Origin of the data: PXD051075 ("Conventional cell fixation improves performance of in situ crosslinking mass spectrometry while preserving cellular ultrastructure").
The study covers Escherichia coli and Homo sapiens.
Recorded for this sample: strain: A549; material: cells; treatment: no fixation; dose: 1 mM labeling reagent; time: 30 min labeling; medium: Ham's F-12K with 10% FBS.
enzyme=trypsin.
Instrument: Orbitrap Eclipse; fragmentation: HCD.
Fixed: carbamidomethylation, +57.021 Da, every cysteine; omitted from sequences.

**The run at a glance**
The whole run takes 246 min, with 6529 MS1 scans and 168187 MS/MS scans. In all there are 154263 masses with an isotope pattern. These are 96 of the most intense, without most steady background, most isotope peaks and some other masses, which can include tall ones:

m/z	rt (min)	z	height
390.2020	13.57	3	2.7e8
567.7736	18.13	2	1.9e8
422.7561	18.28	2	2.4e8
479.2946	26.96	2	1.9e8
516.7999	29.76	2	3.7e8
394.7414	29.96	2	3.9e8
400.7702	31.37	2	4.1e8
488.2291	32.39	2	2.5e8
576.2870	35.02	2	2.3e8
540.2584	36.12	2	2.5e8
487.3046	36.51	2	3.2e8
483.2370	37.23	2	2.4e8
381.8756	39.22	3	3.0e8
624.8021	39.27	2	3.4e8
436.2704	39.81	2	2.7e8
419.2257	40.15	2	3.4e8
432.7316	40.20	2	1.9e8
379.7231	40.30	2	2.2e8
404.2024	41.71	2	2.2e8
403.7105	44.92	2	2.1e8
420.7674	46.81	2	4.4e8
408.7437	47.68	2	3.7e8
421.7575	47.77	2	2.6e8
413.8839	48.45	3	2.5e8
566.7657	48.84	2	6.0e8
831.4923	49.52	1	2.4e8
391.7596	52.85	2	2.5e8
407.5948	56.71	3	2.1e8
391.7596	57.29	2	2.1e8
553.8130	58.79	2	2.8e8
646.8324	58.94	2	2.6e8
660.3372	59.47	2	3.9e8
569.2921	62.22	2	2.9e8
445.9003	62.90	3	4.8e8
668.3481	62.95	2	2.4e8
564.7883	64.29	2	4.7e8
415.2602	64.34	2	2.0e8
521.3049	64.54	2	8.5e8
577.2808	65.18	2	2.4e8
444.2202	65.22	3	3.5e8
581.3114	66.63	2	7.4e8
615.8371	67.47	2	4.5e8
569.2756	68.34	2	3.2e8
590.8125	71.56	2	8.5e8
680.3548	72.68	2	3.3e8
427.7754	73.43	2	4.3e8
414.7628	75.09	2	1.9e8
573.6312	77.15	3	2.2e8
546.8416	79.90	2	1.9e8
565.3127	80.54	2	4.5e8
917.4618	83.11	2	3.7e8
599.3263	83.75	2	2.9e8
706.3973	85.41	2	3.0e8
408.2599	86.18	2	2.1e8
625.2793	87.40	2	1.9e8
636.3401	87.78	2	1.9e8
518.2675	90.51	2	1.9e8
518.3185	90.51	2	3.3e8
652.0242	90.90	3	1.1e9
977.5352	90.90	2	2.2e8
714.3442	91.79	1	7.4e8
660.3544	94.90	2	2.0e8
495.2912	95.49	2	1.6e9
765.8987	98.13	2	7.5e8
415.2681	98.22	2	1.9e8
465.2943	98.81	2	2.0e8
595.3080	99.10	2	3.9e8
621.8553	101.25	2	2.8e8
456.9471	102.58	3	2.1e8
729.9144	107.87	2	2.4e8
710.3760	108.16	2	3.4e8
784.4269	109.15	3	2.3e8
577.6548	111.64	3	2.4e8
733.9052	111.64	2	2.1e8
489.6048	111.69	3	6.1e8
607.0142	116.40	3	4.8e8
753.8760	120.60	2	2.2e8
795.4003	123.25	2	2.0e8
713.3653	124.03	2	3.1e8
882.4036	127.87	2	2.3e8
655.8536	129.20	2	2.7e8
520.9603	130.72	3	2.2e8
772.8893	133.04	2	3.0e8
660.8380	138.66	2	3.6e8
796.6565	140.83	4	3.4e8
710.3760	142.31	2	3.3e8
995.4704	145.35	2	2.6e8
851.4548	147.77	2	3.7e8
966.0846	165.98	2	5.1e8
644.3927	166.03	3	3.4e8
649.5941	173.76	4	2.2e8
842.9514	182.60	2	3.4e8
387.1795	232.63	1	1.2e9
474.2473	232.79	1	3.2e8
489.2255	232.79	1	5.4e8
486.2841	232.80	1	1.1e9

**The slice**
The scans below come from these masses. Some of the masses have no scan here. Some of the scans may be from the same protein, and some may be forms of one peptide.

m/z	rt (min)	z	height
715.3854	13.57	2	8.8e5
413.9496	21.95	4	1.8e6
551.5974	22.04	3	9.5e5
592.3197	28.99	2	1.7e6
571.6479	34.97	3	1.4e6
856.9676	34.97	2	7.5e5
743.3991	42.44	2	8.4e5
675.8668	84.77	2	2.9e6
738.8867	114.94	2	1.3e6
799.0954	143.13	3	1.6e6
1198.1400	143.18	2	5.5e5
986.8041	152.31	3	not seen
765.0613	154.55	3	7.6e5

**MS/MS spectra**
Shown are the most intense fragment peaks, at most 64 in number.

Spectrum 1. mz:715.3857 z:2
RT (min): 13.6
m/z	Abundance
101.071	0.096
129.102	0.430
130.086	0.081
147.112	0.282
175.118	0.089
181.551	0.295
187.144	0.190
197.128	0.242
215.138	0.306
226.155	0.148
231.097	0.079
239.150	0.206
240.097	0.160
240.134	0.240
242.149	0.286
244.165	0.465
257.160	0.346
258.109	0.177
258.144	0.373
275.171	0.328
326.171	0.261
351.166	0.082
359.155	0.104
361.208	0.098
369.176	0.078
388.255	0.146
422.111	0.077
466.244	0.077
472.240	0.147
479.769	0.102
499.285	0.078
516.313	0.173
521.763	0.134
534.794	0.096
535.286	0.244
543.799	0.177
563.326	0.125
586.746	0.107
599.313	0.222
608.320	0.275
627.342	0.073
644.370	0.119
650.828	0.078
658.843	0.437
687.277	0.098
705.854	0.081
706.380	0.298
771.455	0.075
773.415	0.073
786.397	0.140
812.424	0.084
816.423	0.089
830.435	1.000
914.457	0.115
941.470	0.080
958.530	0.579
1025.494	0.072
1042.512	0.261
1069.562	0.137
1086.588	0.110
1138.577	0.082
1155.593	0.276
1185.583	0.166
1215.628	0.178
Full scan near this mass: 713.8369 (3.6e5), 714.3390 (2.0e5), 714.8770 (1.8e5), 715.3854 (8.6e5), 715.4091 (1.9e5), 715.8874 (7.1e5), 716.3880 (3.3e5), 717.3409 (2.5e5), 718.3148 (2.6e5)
Rank 1: LTEQKGEQQIQK
Conf.: 0.99
Runners-up: nothing close
Protein: FACT complex subunit SPT16 (SUPT16H, Q9Y5B9)
Fragment assignments:
- Imm-Q, 101.07
- y1-H2O, 129.10
- y1-NH3, 130.09
- y1, 147.11
- a2, 187.14
- b2-H2O, 197.13
- b2, 215.14
- int(TE), 231.10
- int(EQ-H2O), 240.10
- int(QI), 242.15
- y2-H2O, 257.16
- int(EQ), 258.11
- y2-NH3, 258.14
- y2, 275.17
- b3-H2O, 326.17
- int(TEQ), 359.16
- y3, 388.26
- b4, 472.24
- y8++, 479.77
- y4-NH3, 499.29
- y4, 516.31
- b9++, 521.76
- y9-H2O++, 534.79
- y9-NH3++, 535.29
- y9++, 543.80
- y10-H2O++, 599.31
- y10++, 608.32
- y5-NH3, 627.34
- y5, 644.37
- y11++, 658.84
- precursor-H2O++, 706.38
- y6, 773.42
- b7, 786.40
- y7-H2O, 812.42
- y7, 830.44
- b8, 914.46
- y8, 958.53
- b9-NH3, 1025.49
- b9, 1042.51
- y9-NH3, 1069.56
- y9, 1086.59
- b10-NH3, 1138.58
- b10, 1155.59
- y10, 1215.63

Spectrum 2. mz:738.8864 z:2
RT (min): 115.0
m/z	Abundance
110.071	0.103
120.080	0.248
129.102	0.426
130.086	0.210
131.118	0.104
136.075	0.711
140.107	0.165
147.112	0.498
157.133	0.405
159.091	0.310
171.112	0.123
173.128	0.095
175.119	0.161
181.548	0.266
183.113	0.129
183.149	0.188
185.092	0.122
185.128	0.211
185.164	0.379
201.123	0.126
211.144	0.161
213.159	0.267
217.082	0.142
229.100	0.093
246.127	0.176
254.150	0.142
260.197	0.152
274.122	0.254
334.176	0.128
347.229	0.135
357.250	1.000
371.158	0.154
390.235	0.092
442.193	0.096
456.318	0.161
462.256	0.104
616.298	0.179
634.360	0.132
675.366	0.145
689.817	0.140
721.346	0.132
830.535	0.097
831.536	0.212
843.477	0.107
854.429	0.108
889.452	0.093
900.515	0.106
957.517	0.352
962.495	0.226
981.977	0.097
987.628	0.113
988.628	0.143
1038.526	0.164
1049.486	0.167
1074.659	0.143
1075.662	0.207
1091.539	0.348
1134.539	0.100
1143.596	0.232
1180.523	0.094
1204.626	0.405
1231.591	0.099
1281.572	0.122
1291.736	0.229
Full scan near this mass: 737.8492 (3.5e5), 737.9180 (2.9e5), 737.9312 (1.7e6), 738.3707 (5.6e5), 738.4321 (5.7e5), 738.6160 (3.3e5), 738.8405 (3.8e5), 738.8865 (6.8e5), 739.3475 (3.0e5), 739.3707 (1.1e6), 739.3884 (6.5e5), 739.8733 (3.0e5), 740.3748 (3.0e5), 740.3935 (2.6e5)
Rank 1: LGYWNQQMVPIK
Conf.: 0.99
Runners-up: nothing close
Protein: Transcription elongation factor SPT5 (SUPT5H, O00267)
Fragment assignments:
- y1-H2O, 129.10
- y1-NH3, 130.09
- Imm-Y, 136.08
- y1, 147.11
- Imm-W, 159.09
- b2, 171.11
- y2, 260.20
- b3, 334.18
- y3, 357.25
- y4, 456.32
- y7, 843.48
- y8, 957.52
- y9, 1143.60
Another precursor seems to contribute: ICLEDNVLMSGVK (2+), giving b2 274.12, y4 390.24, y6 634.36, y9 962.50, y10 1091.54, y11 1204.63

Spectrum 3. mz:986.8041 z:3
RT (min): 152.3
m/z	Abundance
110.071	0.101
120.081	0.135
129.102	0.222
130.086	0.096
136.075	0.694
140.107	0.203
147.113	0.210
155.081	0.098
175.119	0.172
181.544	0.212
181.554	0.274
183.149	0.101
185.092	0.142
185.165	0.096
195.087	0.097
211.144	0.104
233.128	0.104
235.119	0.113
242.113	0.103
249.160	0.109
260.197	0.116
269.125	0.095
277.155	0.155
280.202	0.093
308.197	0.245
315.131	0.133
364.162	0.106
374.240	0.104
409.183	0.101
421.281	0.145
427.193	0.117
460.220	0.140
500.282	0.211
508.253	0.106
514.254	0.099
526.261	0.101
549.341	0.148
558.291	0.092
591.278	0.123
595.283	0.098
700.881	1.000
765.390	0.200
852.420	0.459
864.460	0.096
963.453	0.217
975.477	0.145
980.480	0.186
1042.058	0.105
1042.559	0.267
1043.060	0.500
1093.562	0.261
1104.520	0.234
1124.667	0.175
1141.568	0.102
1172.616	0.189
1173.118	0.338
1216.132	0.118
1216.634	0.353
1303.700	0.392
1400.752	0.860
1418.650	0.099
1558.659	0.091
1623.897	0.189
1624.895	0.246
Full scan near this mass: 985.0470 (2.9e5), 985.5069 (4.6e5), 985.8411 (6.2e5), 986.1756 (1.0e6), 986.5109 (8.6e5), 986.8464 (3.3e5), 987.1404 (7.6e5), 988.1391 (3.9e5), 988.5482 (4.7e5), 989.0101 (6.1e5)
Rank 1: YLAGADPSTVEMCYPPIIQSGGNYNLK
Conf.: 0.99
Runners-up: nothing close
Protein: FACT complex subunit SPT16 (SUPT16H, Q9Y5B9)
Fragment assignments:
- y1-H2O, 129.10
- y1-NH3, 130.09
- Imm-Y, 136.08
- y1, 147.11
- int(PI-CO), 183.15
- int(PS), 185.09
- int(PI), 211.14
- a2, 249.16
- y2, 260.20
- b2, 277.16
- int(PPI), 308.20
- int(AGAD), 315.13
- y3, 374.24
- int(PPII), 421.28
- int(PSTVE), 514.25
- int(PPIIQ), 549.34
- b6, 591.28
- y13++, 700.88
- y7, 765.39
- y8, 852.42
- y9-NH3, 963.45
- b10, 975.48
- y9, 980.48
- y10, 1093.56
- b11, 1104.52
- y12, 1303.70
- y13, 1400.75
- b14, 1558.66

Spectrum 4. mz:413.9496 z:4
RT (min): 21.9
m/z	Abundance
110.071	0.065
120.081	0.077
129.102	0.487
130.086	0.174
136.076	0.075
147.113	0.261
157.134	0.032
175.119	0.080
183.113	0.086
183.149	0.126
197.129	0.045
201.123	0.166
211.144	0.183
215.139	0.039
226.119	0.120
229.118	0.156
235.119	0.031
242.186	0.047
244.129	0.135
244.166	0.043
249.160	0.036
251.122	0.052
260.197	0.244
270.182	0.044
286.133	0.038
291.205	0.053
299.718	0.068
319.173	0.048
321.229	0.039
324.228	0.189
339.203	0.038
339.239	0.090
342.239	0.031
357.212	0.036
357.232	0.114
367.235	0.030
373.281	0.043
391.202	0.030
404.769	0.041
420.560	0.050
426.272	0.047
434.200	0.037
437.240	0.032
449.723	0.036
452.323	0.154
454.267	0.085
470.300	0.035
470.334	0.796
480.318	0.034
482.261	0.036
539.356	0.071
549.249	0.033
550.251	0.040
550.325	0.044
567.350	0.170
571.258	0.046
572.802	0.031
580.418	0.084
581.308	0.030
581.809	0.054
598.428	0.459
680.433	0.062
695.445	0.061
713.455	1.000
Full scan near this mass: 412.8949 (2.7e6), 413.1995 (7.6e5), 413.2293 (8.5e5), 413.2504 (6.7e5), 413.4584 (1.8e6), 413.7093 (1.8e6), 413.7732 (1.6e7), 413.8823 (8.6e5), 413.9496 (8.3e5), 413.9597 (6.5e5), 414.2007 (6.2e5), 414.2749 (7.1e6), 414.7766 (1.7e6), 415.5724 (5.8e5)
Rank 1: TPHYGSQTPLHDGSR
Conf.: 0.90
Runners-up: nothing close
Protein: Transcription elongation factor SPT5 (SUPT5H, O00267)
Fragment assignments:
- Imm-H, 110.07
- Imm-Y, 136.08
- y1, 175.12
- y5++, 286.13
- y3, 319.17
- y7++, 391.20
- y4, 434.20
- y5, 571.26

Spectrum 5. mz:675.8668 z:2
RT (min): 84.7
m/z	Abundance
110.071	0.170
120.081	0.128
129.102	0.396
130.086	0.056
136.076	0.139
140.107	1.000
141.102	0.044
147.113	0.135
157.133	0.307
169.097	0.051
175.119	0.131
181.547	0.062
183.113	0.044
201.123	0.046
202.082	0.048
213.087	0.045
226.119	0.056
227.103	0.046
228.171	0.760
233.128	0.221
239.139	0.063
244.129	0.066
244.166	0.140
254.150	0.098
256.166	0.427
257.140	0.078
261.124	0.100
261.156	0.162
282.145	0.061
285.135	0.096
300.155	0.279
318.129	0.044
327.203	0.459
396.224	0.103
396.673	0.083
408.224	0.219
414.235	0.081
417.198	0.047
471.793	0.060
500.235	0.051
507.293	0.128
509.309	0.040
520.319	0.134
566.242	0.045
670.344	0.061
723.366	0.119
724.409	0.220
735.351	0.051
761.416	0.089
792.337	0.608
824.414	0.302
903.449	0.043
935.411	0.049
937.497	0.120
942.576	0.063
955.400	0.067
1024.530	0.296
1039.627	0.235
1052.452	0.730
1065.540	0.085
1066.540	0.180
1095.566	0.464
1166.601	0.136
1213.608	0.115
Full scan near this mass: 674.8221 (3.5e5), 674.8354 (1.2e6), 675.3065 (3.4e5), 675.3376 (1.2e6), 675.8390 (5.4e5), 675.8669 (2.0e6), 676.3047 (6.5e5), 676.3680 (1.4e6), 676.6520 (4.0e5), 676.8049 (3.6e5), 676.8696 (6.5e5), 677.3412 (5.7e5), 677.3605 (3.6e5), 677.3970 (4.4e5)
Rank 1: K[+56.0262]AASITSEVFNK
Conf.: 0.85
Runners-up: nothing close
Protein: FACT complex subunit SPT16 (SUPT16H, Q9Y5B9)
Fragment assignments:
- Imm-F, 120.08
- y1-H2O, 129.10
- y1-NH3, 130.09
- y1, 147.11
- a1, 157.13
- int(SI-H2O), 183.11
- int(SI), 201.12
- a2, 228.17
- b2-NH3, 239.14
- y2-NH3, 244.13
- b2, 256.17
- y2, 261.16
- int(TSE), 318.13
- b3, 327.20
- b4-H2O, 396.22
- y3, 408.22
- b4, 414.24
- int(TSEV), 417.20
- y4, 507.29
- b5-H2O, 509.31
- y6, 723.37
- y7, 824.41
- y8, 937.50
- y9, 1024.53
- y10, 1095.57
- y11, 1166.60

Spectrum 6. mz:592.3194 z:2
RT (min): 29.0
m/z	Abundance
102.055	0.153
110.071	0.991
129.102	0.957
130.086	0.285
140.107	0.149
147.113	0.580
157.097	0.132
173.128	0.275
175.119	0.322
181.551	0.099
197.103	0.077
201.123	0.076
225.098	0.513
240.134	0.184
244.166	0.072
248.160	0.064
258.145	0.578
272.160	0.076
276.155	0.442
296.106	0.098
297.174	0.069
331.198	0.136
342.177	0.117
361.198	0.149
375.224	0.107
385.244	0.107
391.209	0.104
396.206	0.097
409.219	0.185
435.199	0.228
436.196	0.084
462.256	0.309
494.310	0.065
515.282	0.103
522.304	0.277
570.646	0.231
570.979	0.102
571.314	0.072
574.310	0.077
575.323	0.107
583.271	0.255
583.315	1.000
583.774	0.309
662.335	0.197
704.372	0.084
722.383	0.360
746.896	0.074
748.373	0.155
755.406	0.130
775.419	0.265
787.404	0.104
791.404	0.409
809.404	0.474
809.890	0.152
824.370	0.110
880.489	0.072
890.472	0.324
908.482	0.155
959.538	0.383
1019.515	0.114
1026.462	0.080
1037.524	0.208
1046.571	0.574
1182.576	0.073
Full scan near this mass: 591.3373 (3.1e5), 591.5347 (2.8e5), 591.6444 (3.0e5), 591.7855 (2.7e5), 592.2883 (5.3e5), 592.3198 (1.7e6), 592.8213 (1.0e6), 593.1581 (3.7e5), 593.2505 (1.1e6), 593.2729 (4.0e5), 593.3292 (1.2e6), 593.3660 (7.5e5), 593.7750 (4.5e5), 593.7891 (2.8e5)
Rank 1: HSK[+56.0262]LAESVEK
Conf.: 0.90
Runners-up: nothing close
Protein: FACT complex subunit SPT16 (SUPT16H, Q9Y5B9)
Fragment assignments:
- Imm-E, 102.06
- Imm-H, 110.07
- y1-H2O, 129.10
- y1-NH3, 130.09
- y1, 147.11
- a2, 197.10
- b2, 225.10
- int(SK[+56.0262]-CO), 244.17
- y2-H2O, 258.15
- int(SK[+56.0262]), 272.16
- y2, 276.16
- b5++, 297.17
- y3, 375.22
- int(SK[+56.0262]L), 385.24
- b3-H2O, 391.21
- b7-H2O++, 396.21
- b3, 409.22
- y4, 462.26
- a4, 494.31
- y9-NH3++, 515.28
- b4, 522.30
- precursor-H2O++, 583.32
- y6, 662.34
- b6-H2O, 704.37
- b6, 722.38
- y7, 775.42
- b7-H2O, 791.40
- a8, 880.49
- b8-H2O, 890.47
- b8, 908.48
- y8, 959.54
- b9-H2O, 1019.52
- b9, 1037.52
- y9, 1046.57

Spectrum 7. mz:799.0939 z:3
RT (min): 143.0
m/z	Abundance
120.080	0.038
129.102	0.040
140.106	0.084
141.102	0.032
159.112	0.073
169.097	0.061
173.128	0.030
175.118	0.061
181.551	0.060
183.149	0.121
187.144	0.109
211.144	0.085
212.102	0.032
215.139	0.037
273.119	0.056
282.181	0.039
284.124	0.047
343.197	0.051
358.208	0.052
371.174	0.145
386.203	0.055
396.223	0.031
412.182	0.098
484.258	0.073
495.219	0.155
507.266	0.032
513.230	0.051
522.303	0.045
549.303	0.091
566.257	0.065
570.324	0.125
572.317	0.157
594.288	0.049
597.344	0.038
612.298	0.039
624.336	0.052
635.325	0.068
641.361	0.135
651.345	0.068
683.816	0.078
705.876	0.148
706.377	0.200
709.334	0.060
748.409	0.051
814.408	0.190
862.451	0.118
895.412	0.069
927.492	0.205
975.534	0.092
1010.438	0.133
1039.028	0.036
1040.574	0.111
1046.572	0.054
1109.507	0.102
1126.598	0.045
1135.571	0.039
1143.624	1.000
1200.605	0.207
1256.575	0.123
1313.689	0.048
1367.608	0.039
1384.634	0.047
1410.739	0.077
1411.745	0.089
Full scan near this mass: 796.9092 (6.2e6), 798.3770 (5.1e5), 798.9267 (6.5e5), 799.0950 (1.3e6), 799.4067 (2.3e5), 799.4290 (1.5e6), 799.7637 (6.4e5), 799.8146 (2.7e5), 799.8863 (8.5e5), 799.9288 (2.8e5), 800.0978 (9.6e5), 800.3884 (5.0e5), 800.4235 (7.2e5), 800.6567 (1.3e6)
Rank 1: ASNIK[+56.0262]APGEQTVPALNLQNAFR
Conf.: 0.90
Runners-up: nothing close
Protein: FACT complex subunit SPT16 (SUPT16H, Q9Y5B9)
Fragment assignments:
- Imm-F, 120.08
- y1, 175.12
- b3, 273.12
- int(PAL), 282.18
- int(PGE), 284.12
- a4, 358.21
- b4, 386.20
- int(PALN), 396.22
- int(PGEQ), 412.18
- y4, 507.27
- int(PGEQT), 513.23
- b5, 570.32
- y10++, 572.32
- int(PGEQTV), 612.30
- b6-NH3, 624.34
- y5, 635.33
- b6, 641.36
- y6, 748.41
- y7, 862.45
- y8, 975.53
- y9, 1046.57
- y10-NH3, 1126.60
- b11-H2O, 1135.57
- y10, 1143.62

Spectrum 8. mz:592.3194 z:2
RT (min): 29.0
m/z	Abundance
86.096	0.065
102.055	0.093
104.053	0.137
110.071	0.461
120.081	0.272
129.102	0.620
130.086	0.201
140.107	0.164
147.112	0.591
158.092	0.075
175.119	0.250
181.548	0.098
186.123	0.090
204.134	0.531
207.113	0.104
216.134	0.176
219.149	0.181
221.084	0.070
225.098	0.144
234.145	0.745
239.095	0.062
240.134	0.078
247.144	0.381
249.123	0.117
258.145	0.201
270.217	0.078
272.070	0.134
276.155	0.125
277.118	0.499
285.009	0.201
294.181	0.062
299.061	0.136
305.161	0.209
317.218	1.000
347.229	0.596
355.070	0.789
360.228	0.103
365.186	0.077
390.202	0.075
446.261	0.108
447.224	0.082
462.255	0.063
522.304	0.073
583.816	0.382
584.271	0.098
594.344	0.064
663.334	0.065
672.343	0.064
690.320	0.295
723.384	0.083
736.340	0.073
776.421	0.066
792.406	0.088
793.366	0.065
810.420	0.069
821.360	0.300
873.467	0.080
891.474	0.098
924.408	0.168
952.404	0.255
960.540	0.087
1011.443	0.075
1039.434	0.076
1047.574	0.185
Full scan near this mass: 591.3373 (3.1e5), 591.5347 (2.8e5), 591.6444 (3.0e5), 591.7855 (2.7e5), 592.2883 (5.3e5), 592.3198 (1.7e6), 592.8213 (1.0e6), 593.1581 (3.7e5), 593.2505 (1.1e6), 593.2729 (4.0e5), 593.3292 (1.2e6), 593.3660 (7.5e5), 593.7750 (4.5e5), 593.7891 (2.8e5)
Same precursor as scan 6 and at about the same time. Shared peaks include scan 6's b2, b4, y1, y2 and y4.
Rank 1: HSK[+56.0262]LAESVEK
Conf.: 0.75
Runners-up: nothing close
Protein: FACT complex subunit SPT16 (SUPT16H, Q9Y5B9), if the peptide is right
Fragment assignments:
- Imm-L/I, 86.10
- Imm-E, 102.06
- Imm-H, 110.07
- y1-H2O, 129.10
- y1-NH3, 130.09
- y1, 147.11
- b2, 225.10
- y2-H2O, 258.15
- y2, 276.16
- y4, 462.26
- b4, 522.30

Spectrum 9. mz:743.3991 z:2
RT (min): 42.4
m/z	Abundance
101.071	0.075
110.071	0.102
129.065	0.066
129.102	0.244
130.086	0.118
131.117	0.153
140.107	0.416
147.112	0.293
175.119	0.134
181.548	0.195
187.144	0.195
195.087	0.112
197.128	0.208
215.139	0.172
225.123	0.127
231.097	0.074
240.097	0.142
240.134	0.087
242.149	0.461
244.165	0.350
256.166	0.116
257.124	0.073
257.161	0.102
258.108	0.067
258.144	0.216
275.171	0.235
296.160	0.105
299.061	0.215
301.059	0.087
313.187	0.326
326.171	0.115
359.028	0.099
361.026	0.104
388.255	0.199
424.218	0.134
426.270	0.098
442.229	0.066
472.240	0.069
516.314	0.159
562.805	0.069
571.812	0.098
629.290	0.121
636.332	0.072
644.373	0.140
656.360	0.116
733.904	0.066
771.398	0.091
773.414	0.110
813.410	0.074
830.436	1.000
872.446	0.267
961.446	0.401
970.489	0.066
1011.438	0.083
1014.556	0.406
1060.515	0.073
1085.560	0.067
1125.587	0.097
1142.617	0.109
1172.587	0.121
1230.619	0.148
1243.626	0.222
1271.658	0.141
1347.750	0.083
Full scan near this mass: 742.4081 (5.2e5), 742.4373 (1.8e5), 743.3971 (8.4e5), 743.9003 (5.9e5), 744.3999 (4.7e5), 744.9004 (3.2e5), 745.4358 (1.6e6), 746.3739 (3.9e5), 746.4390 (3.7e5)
Compared with scan 1, the neutral mass is about 56.03 Da heavier. Recurring here: that scan's b4, y1, y2, y3, y4, y5, y6 and y7. Shifted by that mass, divided by the ion's charge: that scan's b8 to 970.49, y8 to 1014.56, y9 to 1142.62, y9++ to 571.81, y10 to 1271.66.
Rank 1: LTEQK[+56.0262]GEQQIQK
Conf.: 0.90
Runners-up: nothing close
Protein: FACT complex subunit SPT16 (SUPT16H, Q9Y5B9)
Fragment assignments:
- Imm-Q, 101.07
- y1-H2O, 129.10
- y1-NH3, 130.09
- y1, 147.11
- a2, 187.14
- b2-H2O, 197.13
- b2, 215.14
- int(TE), 231.10
- int(EQ-H2O), 240.10
- int(K[+56.0262]G), 242.15
- int(QQ), 257.12
- y2-H2O, 257.16
- int(EQ), 258.11
- y2-NH3, 258.14
- y2, 275.17
- int(QK[+56.0262]), 313.19
- b3-H2O, 326.17
- y3, 388.26
- int(EQK[+56.0262]-H2O), 424.22
- int(EQK[+56.0262]), 442.23
- b4, 472.24
- y4, 516.31
- y9-H2O++, 562.81
- y9++, 571.81
- y10++, 636.33
- y5, 644.37
- b5, 656.36
- y6, 773.41
- y7-NH3, 813.41
- y7, 830.44
- b8, 970.49
- y8, 1014.56
- y9-NH3, 1125.59
- y9, 1142.62
- y10, 1271.66

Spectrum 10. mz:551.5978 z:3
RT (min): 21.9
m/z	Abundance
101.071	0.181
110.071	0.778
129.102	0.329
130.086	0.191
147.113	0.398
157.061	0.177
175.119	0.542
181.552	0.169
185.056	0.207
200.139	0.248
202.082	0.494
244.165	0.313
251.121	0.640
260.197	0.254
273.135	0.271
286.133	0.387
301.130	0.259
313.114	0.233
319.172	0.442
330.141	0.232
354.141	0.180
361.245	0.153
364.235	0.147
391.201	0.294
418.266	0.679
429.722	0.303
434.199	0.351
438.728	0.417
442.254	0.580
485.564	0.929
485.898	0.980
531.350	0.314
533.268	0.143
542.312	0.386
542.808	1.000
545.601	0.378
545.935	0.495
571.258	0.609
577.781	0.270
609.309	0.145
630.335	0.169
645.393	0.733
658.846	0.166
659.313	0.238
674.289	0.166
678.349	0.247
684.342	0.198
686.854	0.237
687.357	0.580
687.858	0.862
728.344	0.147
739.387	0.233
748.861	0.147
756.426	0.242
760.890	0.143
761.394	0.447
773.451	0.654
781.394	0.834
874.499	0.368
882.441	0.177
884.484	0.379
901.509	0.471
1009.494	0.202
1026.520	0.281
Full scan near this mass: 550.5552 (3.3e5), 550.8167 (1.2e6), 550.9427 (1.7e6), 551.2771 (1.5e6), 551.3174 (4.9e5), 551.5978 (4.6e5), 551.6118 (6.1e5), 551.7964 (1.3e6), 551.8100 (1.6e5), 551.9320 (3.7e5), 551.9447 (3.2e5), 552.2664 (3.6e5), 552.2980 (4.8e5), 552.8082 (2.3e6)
The same neutral mass as scan 4, at another charge and at about the same time. The peaks in common include scan 4's y1, y3, y4, y5, y5++ and y7++.
Rank 1: TPHYGSQTPLHDGSR
Conf.: 0.99
Runners-up: nothing close
Protein: Transcription elongation factor SPT5 (SUPT5H, O00267)
Fragment assignments:
- Imm-Q, 101.07
- Imm-H, 110.07
- y1, 175.12
- y5++, 286.13
- y3, 319.17
- y7++, 391.20
- y4, 434.20
- y13+++, 485.56
- y13+++ M+1, 485.90
- y5, 571.26
- y11++, 577.78
- y12++, 659.31
- y6, 684.34
- y7, 781.39
- y8, 882.44
Another precursor seems to contribute: SNQQNLGTIK (2+), giving y1 147.11, b2 202.08, y2 260.20, b3 330.14, y3 361.25, y4 418.27, y5 531.35, y6 645.39, y7 773.45, y8 901.51

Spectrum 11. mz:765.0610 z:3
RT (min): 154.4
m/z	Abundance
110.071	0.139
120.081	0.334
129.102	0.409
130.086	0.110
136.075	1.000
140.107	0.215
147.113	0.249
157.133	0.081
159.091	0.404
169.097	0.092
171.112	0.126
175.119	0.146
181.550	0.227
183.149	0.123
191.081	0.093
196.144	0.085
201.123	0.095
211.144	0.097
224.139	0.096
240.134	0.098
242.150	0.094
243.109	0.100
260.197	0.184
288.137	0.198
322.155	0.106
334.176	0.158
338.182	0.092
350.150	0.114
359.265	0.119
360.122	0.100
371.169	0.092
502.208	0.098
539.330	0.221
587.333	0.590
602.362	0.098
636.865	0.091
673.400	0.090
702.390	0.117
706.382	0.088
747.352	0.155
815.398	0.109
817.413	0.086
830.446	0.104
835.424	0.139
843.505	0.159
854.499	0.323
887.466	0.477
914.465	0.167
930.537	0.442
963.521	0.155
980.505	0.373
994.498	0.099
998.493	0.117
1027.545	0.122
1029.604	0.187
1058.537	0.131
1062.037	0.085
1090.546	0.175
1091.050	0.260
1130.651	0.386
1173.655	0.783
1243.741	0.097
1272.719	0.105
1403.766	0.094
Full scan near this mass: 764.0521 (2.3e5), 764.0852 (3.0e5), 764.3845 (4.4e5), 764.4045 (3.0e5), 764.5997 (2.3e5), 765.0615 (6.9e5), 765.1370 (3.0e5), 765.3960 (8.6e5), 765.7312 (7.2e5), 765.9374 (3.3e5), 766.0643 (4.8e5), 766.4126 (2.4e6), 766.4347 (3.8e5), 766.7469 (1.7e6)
Relative to scan 2, this peptide measures about 816.40 Da heavier. Shared peaks include scan 2's b2, b3, y1 and y2. Shifted by that mass: that scan's y3 to 1173.66 (y10 here), y4 to 1272.72 (y11 here).
Rank 1: LGYWNQQMVPIKEMTDVLK
Conf.: 0.99
Runners-up: nothing close
Protein: Transcription elongation factor SPT5 (SUPT5H, O00267)
Fragment assignments:
- y1-H2O, 129.10
- y1-NH3, 130.09
- Imm-Y, 136.08
- y1, 147.11
- Imm-W, 159.09
- b2, 171.11
- int(PI-CO), 183.15
- int(PI), 211.14
- int(NQ), 243.11
- y2, 260.20
- int(YW-CO), 322.16
- b3, 334.18
- int(YW), 350.15
- y3, 359.27
- int(NQQ), 371.17
- int(NQQM), 502.21
- y10++, 587.33
- y11++, 636.87
- y12++, 702.39
- y6, 706.38
- y7-H2O, 817.41
- y14++, 830.45
- y7, 835.42
- y15++, 887.47
- y8, 963.52
- y16++, 980.51
- y17++, 1062.04
- y18++, 1090.55
- y18++ M+1, 1091.05
- y10, 1173.66
- y11, 1272.72
- y12, 1403.77
Another precursor seems to contribute: MGVITVSGLAGLVSAR (2+), giving y1 175.12, b3 288.14, y6 602.36, y7 673.40, y9 843.51, y10 930.54, y11 1029.60, y12 1130.65, y13 1243.74

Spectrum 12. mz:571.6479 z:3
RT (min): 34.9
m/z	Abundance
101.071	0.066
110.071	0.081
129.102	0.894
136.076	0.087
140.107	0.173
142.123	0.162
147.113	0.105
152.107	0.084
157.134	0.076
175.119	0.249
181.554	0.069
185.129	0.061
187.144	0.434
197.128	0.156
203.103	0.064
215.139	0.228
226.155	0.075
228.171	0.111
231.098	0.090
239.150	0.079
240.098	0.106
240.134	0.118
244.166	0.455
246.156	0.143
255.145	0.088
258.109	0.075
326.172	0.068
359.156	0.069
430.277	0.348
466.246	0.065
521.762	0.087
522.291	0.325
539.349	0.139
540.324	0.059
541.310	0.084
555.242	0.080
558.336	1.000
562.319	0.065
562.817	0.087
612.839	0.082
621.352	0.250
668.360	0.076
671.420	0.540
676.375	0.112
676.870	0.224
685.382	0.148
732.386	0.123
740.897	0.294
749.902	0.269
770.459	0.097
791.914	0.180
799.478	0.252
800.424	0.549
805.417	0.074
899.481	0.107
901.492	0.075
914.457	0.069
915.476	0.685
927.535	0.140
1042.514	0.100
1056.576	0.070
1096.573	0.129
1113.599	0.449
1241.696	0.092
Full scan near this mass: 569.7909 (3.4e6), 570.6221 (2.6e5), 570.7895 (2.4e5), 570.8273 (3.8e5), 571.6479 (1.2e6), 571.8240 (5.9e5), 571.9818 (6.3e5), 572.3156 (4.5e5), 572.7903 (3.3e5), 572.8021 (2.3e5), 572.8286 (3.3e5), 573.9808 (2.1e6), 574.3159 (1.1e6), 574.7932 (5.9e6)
Relative to scan 9, the neutral mass is about 227.14 Da heavier. Recurring here: scan 9's b2. Shifted by that mass, divided by the ion's charge: that scan's y8 to 1241.70 (y10 here), y9++ to 685.38 (y11++ here), y10++ to 749.90 (y12++ here).
Rank 1: LTEQKGEQQIQK[+56.0262]AR
Conf.: 0.90
Runners-up: nothing close
Protein: FACT complex subunit SPT16 (SUPT16H, Q9Y5B9)
Fragment assignments:
- Imm-Q, 101.07
- y1, 175.12
- a2, 187.14
- b2-H2O, 197.13
- int(TE-CO), 203.10
- b2, 215.14
- int(TE), 231.10
- int(EQ-H2O), 240.10
- y2, 246.16
- int(EQ), 258.11
- b3-H2O, 326.17
- int(TEQ), 359.16
- y3, 430.28
- b9++, 521.76
- y4-H2O, 540.32
- y4-NH3, 541.31
- y4, 558.34
- y10-NH3++, 612.84
- y10++, 621.35
- y5, 671.42
- y11-H2O++, 676.38
- y11-NH3++, 676.87
- y11++, 685.38
- y12-H2O++, 740.90
- y12++, 749.90
- y13-NH3++, 791.91
- y6, 799.48
- y13++, 800.42
- b8, 914.46
- y7, 927.54
- b9, 1042.51
- y8, 1056.58
- y9-NH3, 1096.57
- y9, 1113.60
- y10, 1241.70

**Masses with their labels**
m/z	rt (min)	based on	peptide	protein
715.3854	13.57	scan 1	LTEQKGEQQIQK	SUPT16H
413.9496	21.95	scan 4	TPHYGSQTPLHDGSR	SUPT5H
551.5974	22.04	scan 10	TPHYGSQTPLHDGSR	SUPT5H
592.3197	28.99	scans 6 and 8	HSK[+56.0262]LAESVEK	SUPT16H
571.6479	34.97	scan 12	LTEQKGEQQIQK[+56.0262]AR	SUPT16H
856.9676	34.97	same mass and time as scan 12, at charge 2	LTEQKGEQQIQK[+56.0262]AR	SUPT16H
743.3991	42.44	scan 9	LTEQK[+56.0262]GEQQIQK	SUPT16H
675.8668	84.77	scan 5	K[+56.0262]AASITSEVFNK	SUPT16H
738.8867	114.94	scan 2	LGYWNQQMVPIK	SUPT5H
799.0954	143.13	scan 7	ASNIK[+56.0262]APGEQTVPALNLQNAFR	SUPT16H
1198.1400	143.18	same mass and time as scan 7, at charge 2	ASNIK[+56.0262]APGEQTVPALNLQNAFR	SUPT16H
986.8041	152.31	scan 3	YLAGADPSTVEMCYPPIIQSGGNYNLK	SUPT16H
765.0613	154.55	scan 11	LGYWNQQMVPIKEMTDVLK	SUPT5H

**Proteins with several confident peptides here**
- Scans 1, 3, 5, 6, 7, 9 and 12: 6 peptides of FACT complex subunit SPT16 (SUPT16H, Q9Y5B9). These scans cover residues 185-196, 214-223, 230-256, 493-506 and 602-623 of its 1047 residues. Scan 8 may belong here too.
- Scans 2, 4, 10 and 11: 3 peptides of Transcription elongation factor SPT5 (SUPT5H, O00267). These scans cover residues 247-265 and 799-813 of its 1087 residues.